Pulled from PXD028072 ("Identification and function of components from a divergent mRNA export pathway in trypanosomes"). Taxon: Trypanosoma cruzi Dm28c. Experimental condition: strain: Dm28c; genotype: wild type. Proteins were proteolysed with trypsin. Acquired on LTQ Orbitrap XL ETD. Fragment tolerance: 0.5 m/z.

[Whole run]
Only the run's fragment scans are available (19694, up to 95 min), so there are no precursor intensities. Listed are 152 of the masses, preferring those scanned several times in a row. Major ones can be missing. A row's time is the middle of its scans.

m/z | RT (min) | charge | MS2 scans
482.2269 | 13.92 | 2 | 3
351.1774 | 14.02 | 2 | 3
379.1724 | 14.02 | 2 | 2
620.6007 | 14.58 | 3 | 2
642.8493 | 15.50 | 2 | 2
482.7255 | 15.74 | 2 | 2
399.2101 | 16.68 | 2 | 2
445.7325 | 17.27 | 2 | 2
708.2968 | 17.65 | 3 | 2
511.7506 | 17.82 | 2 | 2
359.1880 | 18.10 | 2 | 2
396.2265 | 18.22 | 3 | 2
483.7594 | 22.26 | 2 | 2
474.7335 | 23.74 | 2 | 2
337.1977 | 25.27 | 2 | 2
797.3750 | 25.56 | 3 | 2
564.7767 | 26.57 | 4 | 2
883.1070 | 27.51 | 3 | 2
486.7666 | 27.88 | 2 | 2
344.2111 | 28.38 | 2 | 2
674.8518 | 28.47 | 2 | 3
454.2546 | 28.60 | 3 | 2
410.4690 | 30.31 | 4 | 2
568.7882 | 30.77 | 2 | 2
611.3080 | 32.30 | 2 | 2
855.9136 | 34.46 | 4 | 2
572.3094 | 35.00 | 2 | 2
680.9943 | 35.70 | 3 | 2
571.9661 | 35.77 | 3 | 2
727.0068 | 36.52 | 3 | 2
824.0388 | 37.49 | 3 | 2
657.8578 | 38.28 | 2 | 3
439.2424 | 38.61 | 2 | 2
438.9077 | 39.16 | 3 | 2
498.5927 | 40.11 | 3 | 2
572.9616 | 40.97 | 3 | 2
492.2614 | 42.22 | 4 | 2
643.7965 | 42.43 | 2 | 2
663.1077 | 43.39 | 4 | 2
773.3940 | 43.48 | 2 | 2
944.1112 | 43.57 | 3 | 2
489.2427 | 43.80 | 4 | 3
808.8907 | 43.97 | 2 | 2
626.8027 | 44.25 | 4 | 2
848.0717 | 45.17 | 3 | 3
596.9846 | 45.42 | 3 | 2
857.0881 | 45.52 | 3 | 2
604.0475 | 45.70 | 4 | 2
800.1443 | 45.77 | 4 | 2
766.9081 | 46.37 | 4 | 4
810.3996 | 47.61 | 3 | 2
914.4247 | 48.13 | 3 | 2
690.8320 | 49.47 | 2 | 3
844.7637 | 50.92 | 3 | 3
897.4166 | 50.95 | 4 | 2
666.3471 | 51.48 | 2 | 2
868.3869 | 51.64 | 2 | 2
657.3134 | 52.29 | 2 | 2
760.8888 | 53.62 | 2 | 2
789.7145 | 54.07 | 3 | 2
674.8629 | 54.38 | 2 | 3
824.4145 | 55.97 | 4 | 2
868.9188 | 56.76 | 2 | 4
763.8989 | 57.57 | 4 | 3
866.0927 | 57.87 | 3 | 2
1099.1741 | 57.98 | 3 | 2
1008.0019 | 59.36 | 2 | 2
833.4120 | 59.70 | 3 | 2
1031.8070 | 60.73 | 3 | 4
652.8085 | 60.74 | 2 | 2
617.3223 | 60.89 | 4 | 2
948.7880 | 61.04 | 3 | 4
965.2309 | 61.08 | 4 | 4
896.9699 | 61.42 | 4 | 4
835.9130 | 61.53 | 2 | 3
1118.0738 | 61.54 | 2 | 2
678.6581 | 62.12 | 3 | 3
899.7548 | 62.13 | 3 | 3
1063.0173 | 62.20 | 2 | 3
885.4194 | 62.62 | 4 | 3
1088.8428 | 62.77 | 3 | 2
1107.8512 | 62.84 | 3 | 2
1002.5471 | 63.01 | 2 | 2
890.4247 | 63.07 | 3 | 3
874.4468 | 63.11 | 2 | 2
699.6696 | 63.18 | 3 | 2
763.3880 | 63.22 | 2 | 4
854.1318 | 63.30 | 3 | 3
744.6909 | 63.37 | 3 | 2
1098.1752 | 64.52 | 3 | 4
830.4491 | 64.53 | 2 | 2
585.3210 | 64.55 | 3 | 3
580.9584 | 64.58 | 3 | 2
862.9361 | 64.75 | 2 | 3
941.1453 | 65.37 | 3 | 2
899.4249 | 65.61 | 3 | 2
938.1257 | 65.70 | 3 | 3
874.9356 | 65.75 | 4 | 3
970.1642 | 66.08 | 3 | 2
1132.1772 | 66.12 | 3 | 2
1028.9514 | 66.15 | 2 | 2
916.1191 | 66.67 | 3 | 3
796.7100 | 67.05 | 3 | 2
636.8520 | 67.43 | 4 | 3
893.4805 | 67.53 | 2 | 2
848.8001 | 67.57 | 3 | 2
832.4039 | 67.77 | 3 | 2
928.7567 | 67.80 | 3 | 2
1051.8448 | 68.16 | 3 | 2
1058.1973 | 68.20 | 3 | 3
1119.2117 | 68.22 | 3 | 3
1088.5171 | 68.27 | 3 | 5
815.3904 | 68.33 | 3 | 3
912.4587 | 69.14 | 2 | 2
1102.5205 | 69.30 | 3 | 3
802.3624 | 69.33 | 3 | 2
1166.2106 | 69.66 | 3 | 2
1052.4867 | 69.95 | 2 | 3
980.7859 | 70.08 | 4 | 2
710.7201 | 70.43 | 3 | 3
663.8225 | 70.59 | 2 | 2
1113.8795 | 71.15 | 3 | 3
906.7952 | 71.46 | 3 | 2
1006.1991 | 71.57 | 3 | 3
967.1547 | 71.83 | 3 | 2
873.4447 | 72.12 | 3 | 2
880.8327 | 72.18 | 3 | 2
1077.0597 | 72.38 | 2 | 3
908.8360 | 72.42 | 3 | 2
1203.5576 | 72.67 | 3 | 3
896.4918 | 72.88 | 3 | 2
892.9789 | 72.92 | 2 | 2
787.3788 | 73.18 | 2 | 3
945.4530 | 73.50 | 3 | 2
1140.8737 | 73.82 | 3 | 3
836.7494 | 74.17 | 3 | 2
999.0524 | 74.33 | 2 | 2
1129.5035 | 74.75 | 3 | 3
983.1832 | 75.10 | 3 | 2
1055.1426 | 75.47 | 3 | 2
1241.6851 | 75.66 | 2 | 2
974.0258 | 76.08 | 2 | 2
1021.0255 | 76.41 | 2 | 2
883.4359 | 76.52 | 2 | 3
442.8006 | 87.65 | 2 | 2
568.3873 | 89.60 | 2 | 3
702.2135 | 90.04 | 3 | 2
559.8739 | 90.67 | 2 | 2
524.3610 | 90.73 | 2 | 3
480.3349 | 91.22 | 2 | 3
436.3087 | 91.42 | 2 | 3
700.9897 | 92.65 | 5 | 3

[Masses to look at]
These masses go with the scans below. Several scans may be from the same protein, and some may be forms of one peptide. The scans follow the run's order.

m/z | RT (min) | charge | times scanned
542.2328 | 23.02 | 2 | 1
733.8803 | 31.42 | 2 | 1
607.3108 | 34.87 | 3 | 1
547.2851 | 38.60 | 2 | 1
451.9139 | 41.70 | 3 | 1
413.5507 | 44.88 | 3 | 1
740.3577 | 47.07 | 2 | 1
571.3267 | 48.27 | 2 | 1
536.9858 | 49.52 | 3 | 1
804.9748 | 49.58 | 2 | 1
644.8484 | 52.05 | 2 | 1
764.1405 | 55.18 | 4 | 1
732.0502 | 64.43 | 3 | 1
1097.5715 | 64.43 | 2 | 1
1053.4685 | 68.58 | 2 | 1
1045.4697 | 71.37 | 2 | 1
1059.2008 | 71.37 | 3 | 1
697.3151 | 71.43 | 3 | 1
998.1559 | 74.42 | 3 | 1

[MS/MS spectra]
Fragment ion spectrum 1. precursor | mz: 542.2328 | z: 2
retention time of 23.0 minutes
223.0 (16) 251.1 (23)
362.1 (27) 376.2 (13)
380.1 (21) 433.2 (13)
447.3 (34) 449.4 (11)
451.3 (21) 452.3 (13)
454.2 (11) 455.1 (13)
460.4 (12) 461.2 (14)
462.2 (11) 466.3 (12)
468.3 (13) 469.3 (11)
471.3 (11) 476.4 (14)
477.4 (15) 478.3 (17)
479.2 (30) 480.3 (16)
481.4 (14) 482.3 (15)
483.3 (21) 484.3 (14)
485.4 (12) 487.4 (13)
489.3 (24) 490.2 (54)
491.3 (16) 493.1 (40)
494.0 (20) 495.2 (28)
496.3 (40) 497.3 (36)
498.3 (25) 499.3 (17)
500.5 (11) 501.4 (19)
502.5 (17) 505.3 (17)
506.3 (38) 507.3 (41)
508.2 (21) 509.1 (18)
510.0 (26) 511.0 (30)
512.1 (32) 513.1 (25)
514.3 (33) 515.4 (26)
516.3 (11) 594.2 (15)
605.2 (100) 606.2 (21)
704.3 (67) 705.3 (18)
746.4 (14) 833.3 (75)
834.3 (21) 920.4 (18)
Fragment ions: y(6) (605.2) | y(8) (833.3) | y(7) (704.3) | y(5) (490.2) | b(4) (479.2) | b(3)-H2O (362.1) | b(2) (251.1) | b(3) (380.1) | y(6) isotope (606.2) | y(8) isotope (834.3) | y(7) isotope (705.3) | y(9) (920.4) | a(2) (223.0) | y(5) isotope (491.3) | b(5) (594.2) | b(4)-H2O (461.2) | y(4) (433.2) | y(3) (376.2)
Best candidate: YSEVDGGNDK, probability 0.99
Source protein: Putative 3-hydroxy-3-methylglutaryl-CoA synthase (C3747_42g182, A0A2V2WYH2)

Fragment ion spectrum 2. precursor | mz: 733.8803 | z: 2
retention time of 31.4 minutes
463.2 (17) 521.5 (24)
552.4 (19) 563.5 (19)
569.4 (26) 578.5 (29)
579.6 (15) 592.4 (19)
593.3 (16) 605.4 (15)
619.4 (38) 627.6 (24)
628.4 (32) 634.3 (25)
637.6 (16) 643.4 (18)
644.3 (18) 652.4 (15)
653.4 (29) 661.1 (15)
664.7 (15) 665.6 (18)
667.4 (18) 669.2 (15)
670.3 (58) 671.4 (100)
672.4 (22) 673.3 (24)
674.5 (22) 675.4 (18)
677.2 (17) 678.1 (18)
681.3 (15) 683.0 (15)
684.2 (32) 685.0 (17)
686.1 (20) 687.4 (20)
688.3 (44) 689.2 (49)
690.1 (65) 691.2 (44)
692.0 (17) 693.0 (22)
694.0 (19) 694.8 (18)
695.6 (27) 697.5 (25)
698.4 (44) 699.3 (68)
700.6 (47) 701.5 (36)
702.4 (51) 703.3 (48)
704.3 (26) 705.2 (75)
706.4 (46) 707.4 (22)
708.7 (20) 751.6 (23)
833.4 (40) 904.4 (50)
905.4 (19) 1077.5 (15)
Fragment ions: y(5) (705.2) | y(7) (904.4) | y(6) (833.4) | y(9) 2+ (578.5) | b(6) (634.3) | y(4) (592.4) | b(5) (563.5) | y(7) isotope (905.4) | y(3) (463.2)
Best candidate: VLVNHAQLEC(+57.02)QR, probability 0.99
Source protein: Proteasome alpha 7 subunit (TCDM_00598, V5BW71)

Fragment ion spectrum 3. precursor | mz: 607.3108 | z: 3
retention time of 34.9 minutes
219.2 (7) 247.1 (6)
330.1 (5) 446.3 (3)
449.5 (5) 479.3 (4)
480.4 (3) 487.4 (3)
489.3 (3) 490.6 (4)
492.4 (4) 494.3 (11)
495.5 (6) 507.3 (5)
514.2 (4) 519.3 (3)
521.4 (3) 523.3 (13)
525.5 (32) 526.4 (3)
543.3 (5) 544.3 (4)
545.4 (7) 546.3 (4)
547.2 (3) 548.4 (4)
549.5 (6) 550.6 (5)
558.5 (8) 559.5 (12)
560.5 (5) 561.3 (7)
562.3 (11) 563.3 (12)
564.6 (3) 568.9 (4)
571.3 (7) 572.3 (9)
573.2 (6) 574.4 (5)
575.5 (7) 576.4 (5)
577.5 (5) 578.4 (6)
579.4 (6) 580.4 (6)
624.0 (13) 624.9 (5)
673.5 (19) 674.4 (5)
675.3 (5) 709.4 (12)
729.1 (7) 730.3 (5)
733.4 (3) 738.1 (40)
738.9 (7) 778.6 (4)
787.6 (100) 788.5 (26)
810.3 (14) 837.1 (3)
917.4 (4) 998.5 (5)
Fragment ions: y(13) 2+ (787.6) | y(12) 2+ (738.1) | y(13) 3+ (525.5) | y(11) 2+ (673.5) | y(10) 2+ (624.0) | y(9) 2+ (559.5) | a(2) (219.2) | b(2) (247.1) | y(4) (446.3) | y(14) 2+ (837.1)
Best candidate: FVVEVEKEREEEAAR, probability 0.99
Source protein: Proteasome alpha 7 subunit (TCDM_00598, V5BW71)

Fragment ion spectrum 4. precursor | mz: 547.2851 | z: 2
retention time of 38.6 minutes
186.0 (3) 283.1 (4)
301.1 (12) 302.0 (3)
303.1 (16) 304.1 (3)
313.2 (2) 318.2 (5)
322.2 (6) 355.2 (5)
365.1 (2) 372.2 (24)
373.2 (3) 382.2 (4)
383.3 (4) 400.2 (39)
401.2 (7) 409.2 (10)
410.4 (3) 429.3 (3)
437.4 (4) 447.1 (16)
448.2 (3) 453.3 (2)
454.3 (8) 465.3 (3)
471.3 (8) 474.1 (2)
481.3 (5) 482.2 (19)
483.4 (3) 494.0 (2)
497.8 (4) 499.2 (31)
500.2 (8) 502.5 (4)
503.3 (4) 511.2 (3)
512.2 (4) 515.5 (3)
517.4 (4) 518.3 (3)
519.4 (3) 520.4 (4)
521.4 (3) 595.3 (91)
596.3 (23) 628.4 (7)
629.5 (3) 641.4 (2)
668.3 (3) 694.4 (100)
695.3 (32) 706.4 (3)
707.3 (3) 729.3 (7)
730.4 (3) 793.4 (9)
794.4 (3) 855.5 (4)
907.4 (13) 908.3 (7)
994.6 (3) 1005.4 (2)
Fragment ions: y(6) (694.4) | y(5) (595.3) | b(4) (400.2) | y(6) isotope (695.3) | b(5) (499.2) | a(4) (372.2) | y(5) isotope (596.3) | b(5)-NH3 (482.2) | y(8) (907.4) | b(3) (301.1) | y(3) (409.2) | y(7) (793.4) | a(5) (471.3) | b(5) isotope (500.2) | y(8) 2+ (454.3) | y(8) isotope (908.3) | b(4) isotope (401.2) | y(2) (322.2) | b(5)-H2O (481.3) | b(4)-NH3 (383.3) | b(4)-H2O (382.2) | b(3)-H2O (283.1) | b(7)-NH3 (668.3) | y(7) isotope (794.4) | y(9) (994.6) | b(5)-NH3 isotope (483.4)
Best candidate: VSNVVGESFR, probability 0.99
Source protein: Putative 3-hydroxy-3-methylglutaryl-CoA synthase (C3747_42g182, A0A2V2WYH2)

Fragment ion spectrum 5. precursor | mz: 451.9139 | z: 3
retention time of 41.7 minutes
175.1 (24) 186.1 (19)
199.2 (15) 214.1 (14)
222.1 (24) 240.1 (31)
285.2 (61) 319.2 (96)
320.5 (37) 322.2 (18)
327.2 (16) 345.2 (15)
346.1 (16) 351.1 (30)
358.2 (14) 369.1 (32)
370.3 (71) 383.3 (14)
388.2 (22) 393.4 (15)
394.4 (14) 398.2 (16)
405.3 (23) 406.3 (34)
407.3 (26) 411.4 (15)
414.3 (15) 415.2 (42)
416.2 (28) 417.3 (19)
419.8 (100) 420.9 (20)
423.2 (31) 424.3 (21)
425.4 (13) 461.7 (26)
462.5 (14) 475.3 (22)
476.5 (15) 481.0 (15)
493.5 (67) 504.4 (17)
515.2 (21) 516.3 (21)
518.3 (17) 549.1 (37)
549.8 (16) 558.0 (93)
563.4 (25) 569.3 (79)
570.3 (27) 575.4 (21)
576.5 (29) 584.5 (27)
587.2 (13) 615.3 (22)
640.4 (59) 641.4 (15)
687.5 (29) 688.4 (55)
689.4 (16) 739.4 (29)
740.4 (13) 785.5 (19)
Fragment ions: y(8) 2+ (419.8) | y(3) (319.2) | y(10) 2+ (558.0) | y(5) (569.3) | y(7) 2+ (370.3) | y(9) 2+ (493.5) | y(5) 2+ (285.2) | y(6) (640.4) | y(11) 3+ or y(4)-NH3 (415.2) | y(6) 2+ (320.5) | b(3) (369.1) | b(2) (240.1) | b(3)-H2O (351.1) | y(7) (739.4) | y(5) isotope (570.3) | b(8) 2+ (461.7) | b(2)-H2O (222.1) | y(1) (175.1) | b(5) (615.3) | b(4) (516.3) | b(9) 2+ (518.3) | y(6) isotope (641.4) | b(7) 2+ (393.4) | y(7) isotope (740.4) | a(5) (587.2)
Best candidate: (-17.03)-QKEFVVAHIGSR, probability 0.99
Source protein: Putative 3-hydroxy-3-methylglutaryl-CoA synthase (C3747_42g182, A0A2V2WYH2)

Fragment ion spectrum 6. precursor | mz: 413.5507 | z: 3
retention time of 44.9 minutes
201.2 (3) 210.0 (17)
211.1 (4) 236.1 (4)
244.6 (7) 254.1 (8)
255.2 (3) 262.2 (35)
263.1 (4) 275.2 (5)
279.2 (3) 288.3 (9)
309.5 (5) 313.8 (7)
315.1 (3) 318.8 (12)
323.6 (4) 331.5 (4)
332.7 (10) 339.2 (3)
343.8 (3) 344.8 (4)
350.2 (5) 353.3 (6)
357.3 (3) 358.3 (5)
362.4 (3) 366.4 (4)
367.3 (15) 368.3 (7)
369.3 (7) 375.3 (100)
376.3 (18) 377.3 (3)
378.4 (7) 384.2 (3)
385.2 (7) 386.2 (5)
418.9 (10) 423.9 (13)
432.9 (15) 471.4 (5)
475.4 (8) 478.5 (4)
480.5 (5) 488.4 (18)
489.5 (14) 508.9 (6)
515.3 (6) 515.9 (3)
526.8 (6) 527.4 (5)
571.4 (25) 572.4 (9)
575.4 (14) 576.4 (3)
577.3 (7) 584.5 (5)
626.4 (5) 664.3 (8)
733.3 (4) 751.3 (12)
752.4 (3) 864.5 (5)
Fragment ions: y(3) (375.3) | y(2) (262.2) | y(4) (488.4) | b(8) 2+ (432.9) | b(7)-H2O 2+ (367.3) | y(5) (575.4) | b(8)-H2O 2+ (423.9) | b(7) (751.3) | b(6) 2+ (332.7) | y(5) 2+ (288.3) | b(6) (664.3) | b(5) (577.3) | b(8) (864.5) | y(10) 2+ (584.5) | b(7)-H2O (733.3) | y(3)-H2O (357.3) | y(5) isotope (576.4) | b(7) isotope (752.4)
Best candidate: ADKDFSSLLSR, probability 0.99
Source protein: Putative 3-hydroxy-3-methylglutaryl-CoA synthase (C3747_42g182, A0A2V2WYH2)

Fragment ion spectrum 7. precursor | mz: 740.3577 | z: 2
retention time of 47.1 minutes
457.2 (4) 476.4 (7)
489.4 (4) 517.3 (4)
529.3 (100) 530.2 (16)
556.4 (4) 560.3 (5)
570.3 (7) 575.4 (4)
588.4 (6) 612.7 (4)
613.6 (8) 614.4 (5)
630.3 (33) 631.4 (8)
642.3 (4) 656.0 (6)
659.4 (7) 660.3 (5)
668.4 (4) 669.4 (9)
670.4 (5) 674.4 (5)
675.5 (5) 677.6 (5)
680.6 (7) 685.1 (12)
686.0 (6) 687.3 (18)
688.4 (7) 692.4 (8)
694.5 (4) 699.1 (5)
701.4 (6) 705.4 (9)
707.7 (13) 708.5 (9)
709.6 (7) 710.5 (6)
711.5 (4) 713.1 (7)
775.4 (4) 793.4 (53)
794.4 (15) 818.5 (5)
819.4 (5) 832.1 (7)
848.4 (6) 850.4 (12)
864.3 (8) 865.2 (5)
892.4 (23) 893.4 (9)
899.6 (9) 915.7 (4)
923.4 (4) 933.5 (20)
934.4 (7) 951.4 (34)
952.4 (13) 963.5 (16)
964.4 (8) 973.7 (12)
Fragment ions: y(4) (529.3) | y(6) (793.4) | b(10) (951.4) | y(5) (630.3) | y(7) (892.4) | b(10)-H2O (933.5) | b(8) (687.3) | y(8) (963.5) | y(4) isotope (530.2) | y(6) isotope (794.4) | b(10) isotope (952.4) | b(9) (850.4) | b(8)-H2O (669.4) | y(7) isotope (893.4) | y(5) isotope (631.4) | y(8) isotope (964.4) | b(7)-H2O (570.3) | b(8) isotope (688.4) | b(10)-H2O isotope (934.4) | b(7) (588.4) | b(8)-H2O isotope (670.4) | a(7) (560.3) | y(6)-H2O (775.4) | b(6) (517.3)
Best candidate: AGISGMAVYTPPC(+57.02)R, probability 0.90
Source protein: Putative 3-hydroxy-3-methylglutaryl-CoA synthase (C3747_42g182, A0A2V2WYH2)

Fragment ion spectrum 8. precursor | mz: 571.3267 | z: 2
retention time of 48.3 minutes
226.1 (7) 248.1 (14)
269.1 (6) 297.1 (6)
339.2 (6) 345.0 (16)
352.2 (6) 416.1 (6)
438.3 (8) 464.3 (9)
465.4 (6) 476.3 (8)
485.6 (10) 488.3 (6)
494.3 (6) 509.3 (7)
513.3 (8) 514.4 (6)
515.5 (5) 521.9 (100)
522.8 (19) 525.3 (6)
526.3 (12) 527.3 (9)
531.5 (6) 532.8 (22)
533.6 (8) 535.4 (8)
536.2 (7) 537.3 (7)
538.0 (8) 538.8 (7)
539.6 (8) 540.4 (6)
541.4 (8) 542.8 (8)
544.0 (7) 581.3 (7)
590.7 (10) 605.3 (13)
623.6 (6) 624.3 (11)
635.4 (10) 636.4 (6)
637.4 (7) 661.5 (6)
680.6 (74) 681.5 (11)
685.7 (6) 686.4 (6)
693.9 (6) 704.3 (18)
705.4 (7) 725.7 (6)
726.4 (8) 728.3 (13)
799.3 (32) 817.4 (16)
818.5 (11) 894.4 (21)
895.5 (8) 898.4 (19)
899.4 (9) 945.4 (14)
Fragment ions: y(9) 2+ (521.9) | b(8) (894.4) | y(6) (704.3) | y(3)-H2O (345.0) | y(7) (817.4) | y(2) (248.1) | y(8) (945.4) | y(5) (605.3) | y(8)-H2O 2+ (464.3) | b(8) isotope (895.5) | y(4) (476.3) | b(4) (438.3) | a(5) (509.3) | b(5) (537.3) | y(6) isotope (705.4) | a(3) (297.1)
Best candidate: VPQLVELDTK, probability 0.99
Source protein: Putative 3-hydroxy-3-methylglutaryl-CoA synthase (C3747_42g182, A0A2V2WYH2)

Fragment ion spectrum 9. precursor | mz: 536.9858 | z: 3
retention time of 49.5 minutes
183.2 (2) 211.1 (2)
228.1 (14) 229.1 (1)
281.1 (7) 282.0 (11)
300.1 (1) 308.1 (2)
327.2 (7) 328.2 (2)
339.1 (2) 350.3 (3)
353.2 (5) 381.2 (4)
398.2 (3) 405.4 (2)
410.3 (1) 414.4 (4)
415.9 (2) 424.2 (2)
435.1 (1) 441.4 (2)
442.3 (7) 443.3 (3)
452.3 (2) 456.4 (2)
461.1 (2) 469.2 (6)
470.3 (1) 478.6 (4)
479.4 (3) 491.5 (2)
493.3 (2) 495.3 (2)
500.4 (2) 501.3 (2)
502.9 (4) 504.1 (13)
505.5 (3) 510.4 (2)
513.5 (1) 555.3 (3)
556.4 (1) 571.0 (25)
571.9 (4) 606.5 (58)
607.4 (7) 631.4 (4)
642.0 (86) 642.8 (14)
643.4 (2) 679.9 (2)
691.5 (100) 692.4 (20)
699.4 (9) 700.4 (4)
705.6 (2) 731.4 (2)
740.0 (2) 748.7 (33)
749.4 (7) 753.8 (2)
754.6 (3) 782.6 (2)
Fragment ions: y(13) 2+ (691.5) | y(12) 2+ (642.0) | y(11) 2+ (606.5) | y(14) 2+ (748.7) | y(10) 2+ (571.0) | b(2) (228.1) | b(10) 2+ (504.1) | y(6) (699.4) | b(5) (469.2) | y(7) 2+ (414.4) | y(6) isotope (700.4) | b(4) (398.2) | b(2)-NH3 (211.1) | b(5)-NH3 (452.3) | b(5) isotope (470.3)
Best candidate: INVAAALEKPVNLTR, probability 0.99
Source protein: Putative 3-hydroxy-3-methylglutaryl-CoA synthase (C3747_42g182, A0A2V2WYH2)

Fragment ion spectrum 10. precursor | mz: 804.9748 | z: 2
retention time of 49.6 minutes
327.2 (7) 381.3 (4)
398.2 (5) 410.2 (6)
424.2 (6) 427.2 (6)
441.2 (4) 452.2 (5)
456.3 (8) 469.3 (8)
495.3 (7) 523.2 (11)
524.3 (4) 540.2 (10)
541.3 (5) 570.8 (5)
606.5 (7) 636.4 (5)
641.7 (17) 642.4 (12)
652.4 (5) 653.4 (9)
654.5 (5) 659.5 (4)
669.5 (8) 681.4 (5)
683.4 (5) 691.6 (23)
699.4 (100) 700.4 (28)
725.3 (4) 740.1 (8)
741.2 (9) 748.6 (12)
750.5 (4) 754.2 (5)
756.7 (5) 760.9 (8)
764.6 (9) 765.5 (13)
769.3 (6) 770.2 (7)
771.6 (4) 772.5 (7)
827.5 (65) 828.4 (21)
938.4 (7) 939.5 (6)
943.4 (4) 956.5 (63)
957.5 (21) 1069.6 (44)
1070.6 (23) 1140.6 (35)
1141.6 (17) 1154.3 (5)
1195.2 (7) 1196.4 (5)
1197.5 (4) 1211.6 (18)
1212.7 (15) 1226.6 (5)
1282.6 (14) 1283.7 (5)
The same neutral mass as scan 9, in a different charge state and at about the same time. The peaks in common include scan 9's b(4), b(5), y(6), y(10) 2+, y(11) 2+, y(12) 2+, y(13) 2+ and y(14) 2+.
Fragment ions: y(6) (699.4) | y(7) (827.5) | y(8) (956.5) | y(9) (1069.6) | y(10) (1140.6) | y(6) isotope (700.4) | y(9) isotope (1070.6) | y(13) 2+ (691.6) | y(7) isotope (828.4) | y(8) isotope (957.5) | y(11) (1211.6) | y(10) isotope (1141.6) | y(12) 2+ (641.7) | y(11) isotope (1212.7) | y(12) (1282.6) | b(8)-NH3 (765.5) | y(14) 2+ (748.6) | b(6)-NH3 (523.2) | b(6) (540.2) | b(7) (653.4) | b(5) (469.3) | y(11) 2+ (606.5) | y(8)-H2O (938.4) | b(3) (327.2) | b(7)-NH3 (636.4) | b(5)-NH3 (452.2) | y(10) 2+ (570.8) | y(12) isotope (1283.7) | y(6)-H2O (681.4) | b(4) (398.2) | b(4)-NH3 (381.3) | b(6)-NH3 isotope (524.3) | a(5) (441.2)
Best candidate: INVAAALEKPVNLTR, probability 0.99
Source protein: Putative 3-hydroxy-3-methylglutaryl-CoA synthase (C3747_42g182, A0A2V2WYH2)

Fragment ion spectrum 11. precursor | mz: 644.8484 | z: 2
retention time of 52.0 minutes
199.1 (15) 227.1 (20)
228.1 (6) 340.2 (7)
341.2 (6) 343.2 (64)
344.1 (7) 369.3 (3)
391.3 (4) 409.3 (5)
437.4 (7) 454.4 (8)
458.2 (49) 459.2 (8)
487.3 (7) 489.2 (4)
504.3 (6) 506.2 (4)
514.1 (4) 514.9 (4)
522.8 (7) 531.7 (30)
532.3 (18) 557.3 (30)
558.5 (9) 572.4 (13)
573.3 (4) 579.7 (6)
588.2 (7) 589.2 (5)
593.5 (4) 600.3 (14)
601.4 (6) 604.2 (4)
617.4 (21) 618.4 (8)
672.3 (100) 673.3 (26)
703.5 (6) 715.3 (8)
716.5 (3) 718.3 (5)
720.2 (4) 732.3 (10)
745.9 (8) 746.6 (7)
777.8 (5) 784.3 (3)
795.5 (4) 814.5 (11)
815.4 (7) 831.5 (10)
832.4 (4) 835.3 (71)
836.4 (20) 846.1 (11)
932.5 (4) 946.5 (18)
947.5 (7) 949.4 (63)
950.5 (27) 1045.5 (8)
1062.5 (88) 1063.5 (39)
Fragment ions: y(6) (672.3) | y(9) (1062.5) | y(7) (835.3) | y(3) (343.2) | y(8) (949.4) | y(4) (458.2) | y(9) isotope (1063.5) | y(5) (557.3) | y(9) 2+ (531.7) | y(8) isotope (950.5) | y(6) isotope (673.3) | b(5) (617.4) | y(7) isotope (836.4) | b(2) (227.1) | b(8) (946.5) | a(2) (199.1) | b(5)-NH3 (600.3) | b(7)-NH3 (814.5) | b(7) (831.5) | b(6) (732.3) | y(5) isotope (558.5) | y(4) isotope (459.2) | b(6)-NH3 (715.3) | y(9)-NH3 (1045.5) | b(4) (454.4) | b(5) isotope (618.4) | b(8) isotope (947.5) | b(7)-NH3 isotope (815.4) | b(4)-NH3 (437.4) | b(3) (340.2) | b(5)-NH3 isotope (601.4) | y(8)-NH3 (932.5) | b(7) isotope (832.4) | b(6)-NH3 isotope (716.5)
Best candidate: LILNYDVDPAR, probability 0.99
Source protein: Putative 3-hydroxy-3-methylglutaryl-CoA synthase (C3747_42g182, A0A2V2WYH2)

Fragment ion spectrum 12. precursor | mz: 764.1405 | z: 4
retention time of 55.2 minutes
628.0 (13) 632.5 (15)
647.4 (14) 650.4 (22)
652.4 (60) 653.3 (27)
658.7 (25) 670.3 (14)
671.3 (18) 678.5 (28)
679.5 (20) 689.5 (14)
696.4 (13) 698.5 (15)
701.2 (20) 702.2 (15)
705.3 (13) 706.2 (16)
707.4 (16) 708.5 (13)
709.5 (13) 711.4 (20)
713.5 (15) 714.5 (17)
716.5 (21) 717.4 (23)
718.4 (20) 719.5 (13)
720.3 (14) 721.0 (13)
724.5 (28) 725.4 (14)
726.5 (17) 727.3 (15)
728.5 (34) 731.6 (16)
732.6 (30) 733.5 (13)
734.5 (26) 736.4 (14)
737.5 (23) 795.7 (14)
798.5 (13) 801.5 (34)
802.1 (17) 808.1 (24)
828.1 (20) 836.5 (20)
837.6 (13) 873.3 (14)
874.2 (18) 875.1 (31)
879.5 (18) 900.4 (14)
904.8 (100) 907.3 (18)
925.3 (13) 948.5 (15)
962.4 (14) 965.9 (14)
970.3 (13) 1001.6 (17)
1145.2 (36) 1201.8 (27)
Fragment ions: b(26) 3+ (904.8) | y(6) (652.4) | b(22) 2+ (1145.2) | b(23) 3+ (801.5) | b(23) 2+ (1201.8) | y(6) isotope (653.3) | b(14) 2+ (808.1) | y(8) or b(15) 2+ (836.5) | b(19) 2+ (1001.6) | b(13) 2+ (726.5) | y(16) 2+ (802.1)
Best candidate: KQDITNHPMVMVGYGSGDASEAIPIVPVK, probability 0.90
Source protein: Putative 3-hydroxy-3-methylglutaryl-CoA synthase (C3747_42g182, A0A2V2WYH2)

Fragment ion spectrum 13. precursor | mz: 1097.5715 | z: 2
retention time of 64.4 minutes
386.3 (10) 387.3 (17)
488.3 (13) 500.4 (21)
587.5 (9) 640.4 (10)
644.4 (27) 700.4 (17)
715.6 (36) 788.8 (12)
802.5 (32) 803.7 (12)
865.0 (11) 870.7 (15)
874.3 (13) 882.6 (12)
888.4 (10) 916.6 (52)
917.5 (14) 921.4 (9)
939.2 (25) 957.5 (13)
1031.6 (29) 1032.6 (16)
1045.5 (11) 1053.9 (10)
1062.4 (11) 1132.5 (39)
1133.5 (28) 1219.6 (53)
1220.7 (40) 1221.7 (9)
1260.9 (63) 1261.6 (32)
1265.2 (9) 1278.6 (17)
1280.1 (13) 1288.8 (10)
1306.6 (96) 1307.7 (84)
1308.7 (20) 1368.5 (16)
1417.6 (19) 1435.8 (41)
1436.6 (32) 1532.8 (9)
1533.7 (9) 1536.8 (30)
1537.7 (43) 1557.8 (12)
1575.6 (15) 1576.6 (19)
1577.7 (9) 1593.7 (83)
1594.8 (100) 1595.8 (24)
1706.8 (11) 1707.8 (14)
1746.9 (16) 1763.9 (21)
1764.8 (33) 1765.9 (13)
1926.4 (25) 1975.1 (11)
Fragment ions: y(16) isotope (1594.8) | y(13) (1306.6) | y(13) isotope (1307.7) | y(16) (1593.7) | y(12) (1219.6) | y(9) (916.6) | y(14) (1435.8) | y(12) isotope (1220.7) | y(11) (1132.5) | y(7) (715.6) | y(14) isotope (1436.6) | y(8) (802.5) | y(15) (1536.8) | y(10) (1031.6) | y(11) isotope (1133.5) | y(6) (644.4) | y(19) 2+ (939.2) | y(18) (1763.9) | y(4) (500.4) | y(14)-H2O (1417.6) | b(13) (1278.6) | y(3) (387.3) | y(18)-NH3 (1746.9) | y(10) isotope (1032.6) | y(9) isotope (917.5) | y(17) isotope (1707.8) | b(10)-H2O (957.5) | b(5) (488.3) | y(8) isotope (803.7) | y(18) 2+ (882.6) | y(17) (1706.8) | b(7)-H2O (640.4) | b(9) (888.4) | b(16)-H2O (1532.8) | y(5) (587.5)
Best candidate: IGFLGLGTESSTDNSAGSIIVR, probability 0.99
Source protein: Putative 3-hydroxy-3-methylglutaryl-CoA synthase (C3747_42g182, A0A2V2WYH2)

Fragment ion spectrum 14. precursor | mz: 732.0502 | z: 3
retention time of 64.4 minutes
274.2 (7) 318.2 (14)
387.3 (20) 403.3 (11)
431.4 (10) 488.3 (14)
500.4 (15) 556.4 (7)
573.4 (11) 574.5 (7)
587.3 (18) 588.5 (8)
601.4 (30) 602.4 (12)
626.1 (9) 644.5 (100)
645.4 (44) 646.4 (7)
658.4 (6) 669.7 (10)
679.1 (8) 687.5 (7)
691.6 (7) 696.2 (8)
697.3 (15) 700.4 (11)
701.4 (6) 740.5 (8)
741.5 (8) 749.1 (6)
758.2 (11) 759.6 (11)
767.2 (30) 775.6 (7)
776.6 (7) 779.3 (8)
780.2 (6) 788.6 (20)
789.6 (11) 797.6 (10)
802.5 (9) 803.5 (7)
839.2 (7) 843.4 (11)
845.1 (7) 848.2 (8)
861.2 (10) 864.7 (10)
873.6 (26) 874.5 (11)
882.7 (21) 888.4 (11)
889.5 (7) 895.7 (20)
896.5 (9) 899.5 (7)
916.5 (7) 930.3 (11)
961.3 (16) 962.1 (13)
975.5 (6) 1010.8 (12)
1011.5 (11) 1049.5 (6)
Same neutral mass as scan 13, in a different charge state and at about the same time. Shared peaks include scan 13's b(9), y(3), y(4), y(5), y(6), y(8), y(9) and y(18) 2+.
Fragment ions: y(6) (644.5) | y(6) isotope (645.4) | b(6) (601.4) | y(18)-H2O 2+ (873.6) | y(18) 2+ (882.7) | y(16)-H2O 2+ (788.6) | y(3) (387.3) | b(19)-H2O 2+ (895.7) | y(5) (587.3) | b(20) 2+ (961.3) | y(4) (500.4) | b(5) (488.3) | b(3) (318.2) | b(6) isotope (602.4) | b(21) 2+ (1010.8) | b(9) (888.4) | a(6) or b(12)-H2O 2+ (573.4) | a(4) (403.3) | b(4) (431.4) | y(16) 2+ (797.6) | y(8) (802.5) | b(15) 2+ (740.5) | b(18) 2+ (848.2) | y(5) isotope (588.5) | y(17)-H2O 2+ (845.1) | b(9) isotope (889.5) | y(9) (916.5) | y(9)-NH3 (899.5) | y(2) (274.2) | b(7) (658.4) | b(10) (975.5)
Best candidate: IGFLGLGTESSTDNSAGSIIVR, probability 0.99
Source protein: Putative 3-hydroxy-3-methylglutaryl-CoA synthase (C3747_42g182, A0A2V2WYH2)

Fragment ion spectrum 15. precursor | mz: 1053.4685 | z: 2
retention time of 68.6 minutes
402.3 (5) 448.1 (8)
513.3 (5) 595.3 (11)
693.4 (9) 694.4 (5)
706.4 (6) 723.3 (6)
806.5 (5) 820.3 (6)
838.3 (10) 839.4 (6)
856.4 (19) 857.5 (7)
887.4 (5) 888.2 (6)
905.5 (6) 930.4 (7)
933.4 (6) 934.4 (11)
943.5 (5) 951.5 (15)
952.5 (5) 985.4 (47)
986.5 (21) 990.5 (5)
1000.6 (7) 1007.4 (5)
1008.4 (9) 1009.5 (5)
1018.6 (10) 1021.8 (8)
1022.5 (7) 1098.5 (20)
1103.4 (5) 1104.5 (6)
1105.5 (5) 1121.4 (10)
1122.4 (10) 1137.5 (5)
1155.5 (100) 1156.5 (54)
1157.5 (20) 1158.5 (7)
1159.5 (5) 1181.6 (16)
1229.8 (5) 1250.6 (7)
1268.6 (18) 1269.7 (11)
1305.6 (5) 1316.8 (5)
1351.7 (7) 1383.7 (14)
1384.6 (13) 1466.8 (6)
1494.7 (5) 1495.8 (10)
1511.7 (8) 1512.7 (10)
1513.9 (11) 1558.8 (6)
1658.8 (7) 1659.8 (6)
Fragment ions: y(9) (1155.5) | y(9) isotope (1156.5) | y(7) (985.4) | y(7) isotope (986.5) | y(8) (1098.5) | y(6) (856.4) | y(10) (1268.6) | b(8) (951.5) | y(11) (1383.7) | y(11) isotope (1384.6) | y(10) isotope (1269.7) | b(8)-NH3 (934.4) | b(5) (595.3) | b(7) (838.3) | b(10) (1121.4) | b(9) (1008.4) | y(5) (693.4) | y(12) (1511.7) | b(4) (448.1) | y(6) isotope (857.5) | y(13) (1658.8) | b(6)-NH3 (706.4) | b(6) (723.3) | b(10)-NH3 (1104.5) | y(13) isotope (1659.8) | b(7)-H2O (820.3) | b(8)-H2O (933.4) | y(3) (402.3) | b(8) isotope (952.5) | b(9) isotope (1009.5) | y(12)-NH3 (1494.7) | y(9)-H2O (1137.5) | b(9)-H2O (990.5) | b(10)-H2O (1103.4) | b(10)-NH3 isotope (1105.5) | y(5) isotope (694.4) | y(4)-NH3 (513.3)
Best candidate: NDM(+15.99)AFQDIGIEYYQFVH, probability 0.99
Source protein: Putative 3-hydroxy-3-methylglutaryl-CoA synthase (C3747_42g182, A0A2V2WYH2)

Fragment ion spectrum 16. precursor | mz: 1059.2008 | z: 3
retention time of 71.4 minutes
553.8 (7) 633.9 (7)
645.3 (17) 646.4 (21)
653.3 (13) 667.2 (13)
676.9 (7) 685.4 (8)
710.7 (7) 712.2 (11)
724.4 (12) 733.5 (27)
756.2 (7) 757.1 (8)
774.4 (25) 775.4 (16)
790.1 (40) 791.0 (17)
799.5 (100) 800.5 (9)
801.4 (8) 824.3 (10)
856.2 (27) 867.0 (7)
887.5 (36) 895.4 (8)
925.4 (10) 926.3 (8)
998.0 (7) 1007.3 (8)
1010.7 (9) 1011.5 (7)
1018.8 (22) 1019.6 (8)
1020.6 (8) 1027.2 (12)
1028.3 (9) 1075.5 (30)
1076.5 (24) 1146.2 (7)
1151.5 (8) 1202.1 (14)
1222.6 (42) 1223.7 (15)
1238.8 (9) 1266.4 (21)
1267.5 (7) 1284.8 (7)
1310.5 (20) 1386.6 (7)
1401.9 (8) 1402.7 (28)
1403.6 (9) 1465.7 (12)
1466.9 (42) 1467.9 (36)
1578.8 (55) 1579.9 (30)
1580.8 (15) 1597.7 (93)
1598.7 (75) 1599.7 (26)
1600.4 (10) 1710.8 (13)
Fragment ions: y(14) 2+ (799.5) | y(14) (1597.7) | y(14) isotope (1598.7) | b(15) (1578.8) | b(27) 2+ (1466.9) | y(11) (1222.6) | b(15) 2+ (790.1) | y(8) (887.5) | b(15) isotope (1579.9) | y(10) (1075.5) | y(15) 2+ (856.2) | b(14) 2+ (733.5) | y(7) (774.4) | y(10) isotope (1076.5) | b(23) 2+ (1266.4) | y(6) (645.3) | y(7) isotope (775.4) | y(11) isotope (1223.7) | b(22) 2+ (1202.1) | y(15) (1710.8) | b(14) (1465.7) | b(14)-H2O 2+ (724.4) | b(13) 2+ (676.9)
Best candidate: AKVEPAAVQTELDIIPDYFGMIESGQEPK, probability 0.90
Source protein: Putative 3-hydroxy-3-methylglutaryl-CoA synthase (C3747_42g182, A0A2V2WYH2)

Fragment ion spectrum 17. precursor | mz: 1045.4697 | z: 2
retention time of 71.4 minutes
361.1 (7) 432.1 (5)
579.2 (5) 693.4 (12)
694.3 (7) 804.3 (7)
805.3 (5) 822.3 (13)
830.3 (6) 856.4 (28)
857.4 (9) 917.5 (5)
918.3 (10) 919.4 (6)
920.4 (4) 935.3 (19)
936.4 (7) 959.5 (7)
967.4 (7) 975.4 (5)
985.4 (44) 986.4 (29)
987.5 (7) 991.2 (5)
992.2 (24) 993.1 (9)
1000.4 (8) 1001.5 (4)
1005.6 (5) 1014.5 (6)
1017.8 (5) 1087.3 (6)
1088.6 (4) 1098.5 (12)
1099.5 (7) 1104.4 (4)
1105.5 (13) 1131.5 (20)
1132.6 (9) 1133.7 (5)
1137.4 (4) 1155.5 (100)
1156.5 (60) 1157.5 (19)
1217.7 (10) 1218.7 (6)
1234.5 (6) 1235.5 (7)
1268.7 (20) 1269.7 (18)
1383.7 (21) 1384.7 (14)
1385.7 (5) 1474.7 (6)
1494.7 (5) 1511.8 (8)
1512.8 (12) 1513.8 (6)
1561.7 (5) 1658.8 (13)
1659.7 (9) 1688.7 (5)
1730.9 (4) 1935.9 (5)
Compared with scan 15, this peptide measures about 16.00 Da lighter. The peaks in common include scan 15's y(6), y(7), y(8), y(9), y(10), y(11), y(12) and y(13). Shifted by that mass: that scan's b(4) to 432.1, b(5) to 579.2, b(7) to 822.3, b(8) to 935.3, b(9) to 992.2.
Fragment ions: y(9) (1155.5) | y(9) isotope (1156.5) | y(7) (985.4) | y(7) isotope (986.4) | y(6) (856.4) | b(9) (992.2) | y(11) (1383.7) | y(10) (1268.7) | b(8) (935.3) | y(10) isotope (1269.7) | y(11) isotope (1384.7) | y(13) (1658.8) | b(7) (822.3) | b(10) (1105.5) | y(8) (1098.5) | y(5) (693.4) | b(8)-NH3 (918.3) | b(11)-NH3 (1217.7) | y(13) isotope (1659.7) | y(6) isotope (857.4) | b(9) isotope (993.1) | y(12) (1511.8) | y(8) isotope (1099.5) | b(8) isotope (936.4) | y(7)-H2O (967.4) | y(5) isotope (694.3) | b(7)-H2O (804.3) | b(3) (361.1) | b(10)-H2O (1087.3) | b(8)-NH3 isotope (919.4) | b(11) (1234.5) | b(11)-NH3 isotope (1218.7) | b(4) (432.1) | b(14) (1688.7) | b(5) (579.2) | b(8)-H2O (917.5) | y(12)-NH3 (1494.7) | b(9)-NH3 (975.4) | y(9)-H2O (1137.4) | b(10)-NH3 (1088.6)
Best candidate: NDMAFQDIGIEYYQFVH, probability 0.99
Source protein: Putative 3-hydroxy-3-methylglutaryl-CoA synthase (C3747_42g182, A0A2V2WYH2)

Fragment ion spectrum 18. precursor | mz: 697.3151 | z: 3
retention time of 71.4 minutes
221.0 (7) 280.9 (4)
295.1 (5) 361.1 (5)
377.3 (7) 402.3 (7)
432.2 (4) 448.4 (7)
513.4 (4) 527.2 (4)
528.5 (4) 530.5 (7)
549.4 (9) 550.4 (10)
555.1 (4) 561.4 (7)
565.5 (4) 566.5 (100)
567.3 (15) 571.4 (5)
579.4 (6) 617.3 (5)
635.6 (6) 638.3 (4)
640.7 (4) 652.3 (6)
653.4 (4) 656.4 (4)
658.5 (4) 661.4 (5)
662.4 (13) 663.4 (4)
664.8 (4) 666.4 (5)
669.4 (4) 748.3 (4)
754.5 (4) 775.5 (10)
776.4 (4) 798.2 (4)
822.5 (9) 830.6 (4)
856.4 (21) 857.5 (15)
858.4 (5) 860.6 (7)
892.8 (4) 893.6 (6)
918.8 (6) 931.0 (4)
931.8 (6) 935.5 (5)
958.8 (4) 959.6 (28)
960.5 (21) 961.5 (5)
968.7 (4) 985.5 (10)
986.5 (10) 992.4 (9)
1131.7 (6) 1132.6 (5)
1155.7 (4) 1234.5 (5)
Same neutral mass as scan 17, at another charge and at about the same time. Recurring here: scan 17's b(5), b(7), b(8), b(9), b(11), y(6), y(7) and y(9).
Fragment ions: y(6) (856.4) | y(6) isotope (857.5) | y(7) (985.5) | b(7) (822.5) | b(9) (992.4) | y(4) (530.5) | y(3) (402.3) | b(5) (579.4) | b(8) (935.5) | b(11) (1234.5) | b(3) (361.1) | y(15) 2+ (931.0) | b(4) (432.2) | y(9) (1155.7)
Best candidate: NDMAFQDIGIEYYQFVH, probability 0.99
Source protein: Putative 3-hydroxy-3-methylglutaryl-CoA synthase (C3747_42g182, A0A2V2WYH2)

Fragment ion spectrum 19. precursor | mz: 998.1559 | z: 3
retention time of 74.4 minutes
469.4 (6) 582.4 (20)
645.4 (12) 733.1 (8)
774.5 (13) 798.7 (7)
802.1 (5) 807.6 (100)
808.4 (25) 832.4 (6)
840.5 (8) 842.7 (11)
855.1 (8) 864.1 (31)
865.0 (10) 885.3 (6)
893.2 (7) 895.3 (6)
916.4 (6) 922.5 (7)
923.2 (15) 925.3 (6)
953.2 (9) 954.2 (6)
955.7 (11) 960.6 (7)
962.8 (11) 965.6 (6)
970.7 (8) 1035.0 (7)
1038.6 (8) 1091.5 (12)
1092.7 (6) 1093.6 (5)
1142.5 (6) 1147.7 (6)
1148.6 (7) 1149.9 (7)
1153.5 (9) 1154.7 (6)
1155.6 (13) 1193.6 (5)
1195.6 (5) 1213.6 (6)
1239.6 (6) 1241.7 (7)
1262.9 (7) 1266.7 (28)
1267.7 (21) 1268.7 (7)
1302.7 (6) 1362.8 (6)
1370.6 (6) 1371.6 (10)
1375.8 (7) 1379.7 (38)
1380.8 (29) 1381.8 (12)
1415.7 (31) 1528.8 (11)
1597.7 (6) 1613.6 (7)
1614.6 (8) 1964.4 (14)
Fragment ions: y(14) 2+ (807.6) | b(13) (1379.7) | y(15) 2+ (864.1) | b(13) isotope (1380.8) | b(12) (1266.7) | b(12) isotope (1267.7) | y(7) (774.5) | y(10) (1091.5) | y(6) (645.4) | b(11) (1153.5) | y(14) isotope (1614.6) | b(10) (1038.6) | y(14) (1613.6) | y(10) isotope (1092.7) | y(21) 2+ (1213.6) | b(11) isotope (1154.7)
Best candidate: VEPAAVQTELDIIPDYFGM(+15.99)IESGQEPK, probability 0.90
Source protein: Putative 3-hydroxy-3-methylglutaryl-CoA synthase (C3747_42g182, A0A2V2WYH2)

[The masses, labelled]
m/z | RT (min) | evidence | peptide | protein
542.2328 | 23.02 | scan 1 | YSEVDGGNDK | Putative 3-hydroxy-3-methylglutaryl-CoA synthase (A0A2V2WYH2)
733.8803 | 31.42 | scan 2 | VLVNHAQLEC(+57.02)QR | Proteasome alpha 7 subunit (V5BW71)
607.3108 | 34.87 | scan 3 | FVVEVEKEREEEAAR | Proteasome alpha 7 subunit (V5BW71)
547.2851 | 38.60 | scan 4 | VSNVVGESFR | Putative 3-hydroxy-3-methylglutaryl-CoA synthase (A0A2V2WYH2)
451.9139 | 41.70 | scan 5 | (-17.03)-QKEFVVAHIGSR | Putative 3-hydroxy-3-methylglutaryl-CoA synthase (A0A2V2WYH2)
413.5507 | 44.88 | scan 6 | ADKDFSSLLSR | Putative 3-hydroxy-3-methylglutaryl-CoA synthase (A0A2V2WYH2)
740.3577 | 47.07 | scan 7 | AGISGMAVYTPPC(+57.02)R | Putative 3-hydroxy-3-methylglutaryl-CoA synthase (A0A2V2WYH2)
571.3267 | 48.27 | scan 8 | VPQLVELDTK | Putative 3-hydroxy-3-methylglutaryl-CoA synthase (A0A2V2WYH2)
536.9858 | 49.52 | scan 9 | INVAAALEKPVNLTR | Putative 3-hydroxy-3-methylglutaryl-CoA synthase (A0A2V2WYH2)
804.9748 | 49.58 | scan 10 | INVAAALEKPVNLTR | Putative 3-hydroxy-3-methylglutaryl-CoA synthase (A0A2V2WYH2)
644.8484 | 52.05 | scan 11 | LILNYDVDPAR | Putative 3-hydroxy-3-methylglutaryl-CoA synthase (A0A2V2WYH2)
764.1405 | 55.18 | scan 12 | KQDITNHPMVMVGYGSGDASEAIPIVPVK | Putative 3-hydroxy-3-methylglutaryl-CoA synthase (A0A2V2WYH2)
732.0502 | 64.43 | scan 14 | IGFLGLGTESSTDNSAGSIIVR | Putative 3-hydroxy-3-methylglutaryl-CoA synthase (A0A2V2WYH2)
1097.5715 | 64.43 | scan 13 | IGFLGLGTESSTDNSAGSIIVR | Putative 3-hydroxy-3-methylglutaryl-CoA synthase (A0A2V2WYH2)
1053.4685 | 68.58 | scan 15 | NDM(+15.99)AFQDIGIEYYQFVH | Putative 3-hydroxy-3-methylglutaryl-CoA synthase (A0A2V2WYH2)
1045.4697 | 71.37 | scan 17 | NDMAFQDIGIEYYQFVH | Putative 3-hydroxy-3-methylglutaryl-CoA synthase (A0A2V2WYH2)
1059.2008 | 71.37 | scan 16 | AKVEPAAVQTELDIIPDYFGMIESGQEPK | Putative 3-hydroxy-3-methylglutaryl-CoA synthase (A0A2V2WYH2)
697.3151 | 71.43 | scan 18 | NDMAFQDIGIEYYQFVH | Putative 3-hydroxy-3-methylglutaryl-CoA synthase (A0A2V2WYH2)
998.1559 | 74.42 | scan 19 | VEPAAVQTELDIIPDYFGM(+15.99)IESGQEPK | Putative 3-hydroxy-3-methylglutaryl-CoA synthase (A0A2V2WYH2)

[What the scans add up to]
- Scans 1, 4, 5, 6, 7, 8, 9, 10, 11, 12, 13, 14, 15, 16, 17, 18 and 19: 13 peptides of Putative 3-hydroxy-3-methylglutaryl-CoA synthase (C3747_42g182, A0A2V2WYH2). These scans cover residues 9-22, 39-48, 67-99, 140-149, 183-192, 311-339, 354-364, 399-427, 436-450 and 471-499 of its 499 residues.
- Scans 2 and 3: 2 peptides of Proteasome alpha 7 subunit (TCDM_00598, V5BW71). These scans cover residues 148-159 and 291-305 of its 313 residues.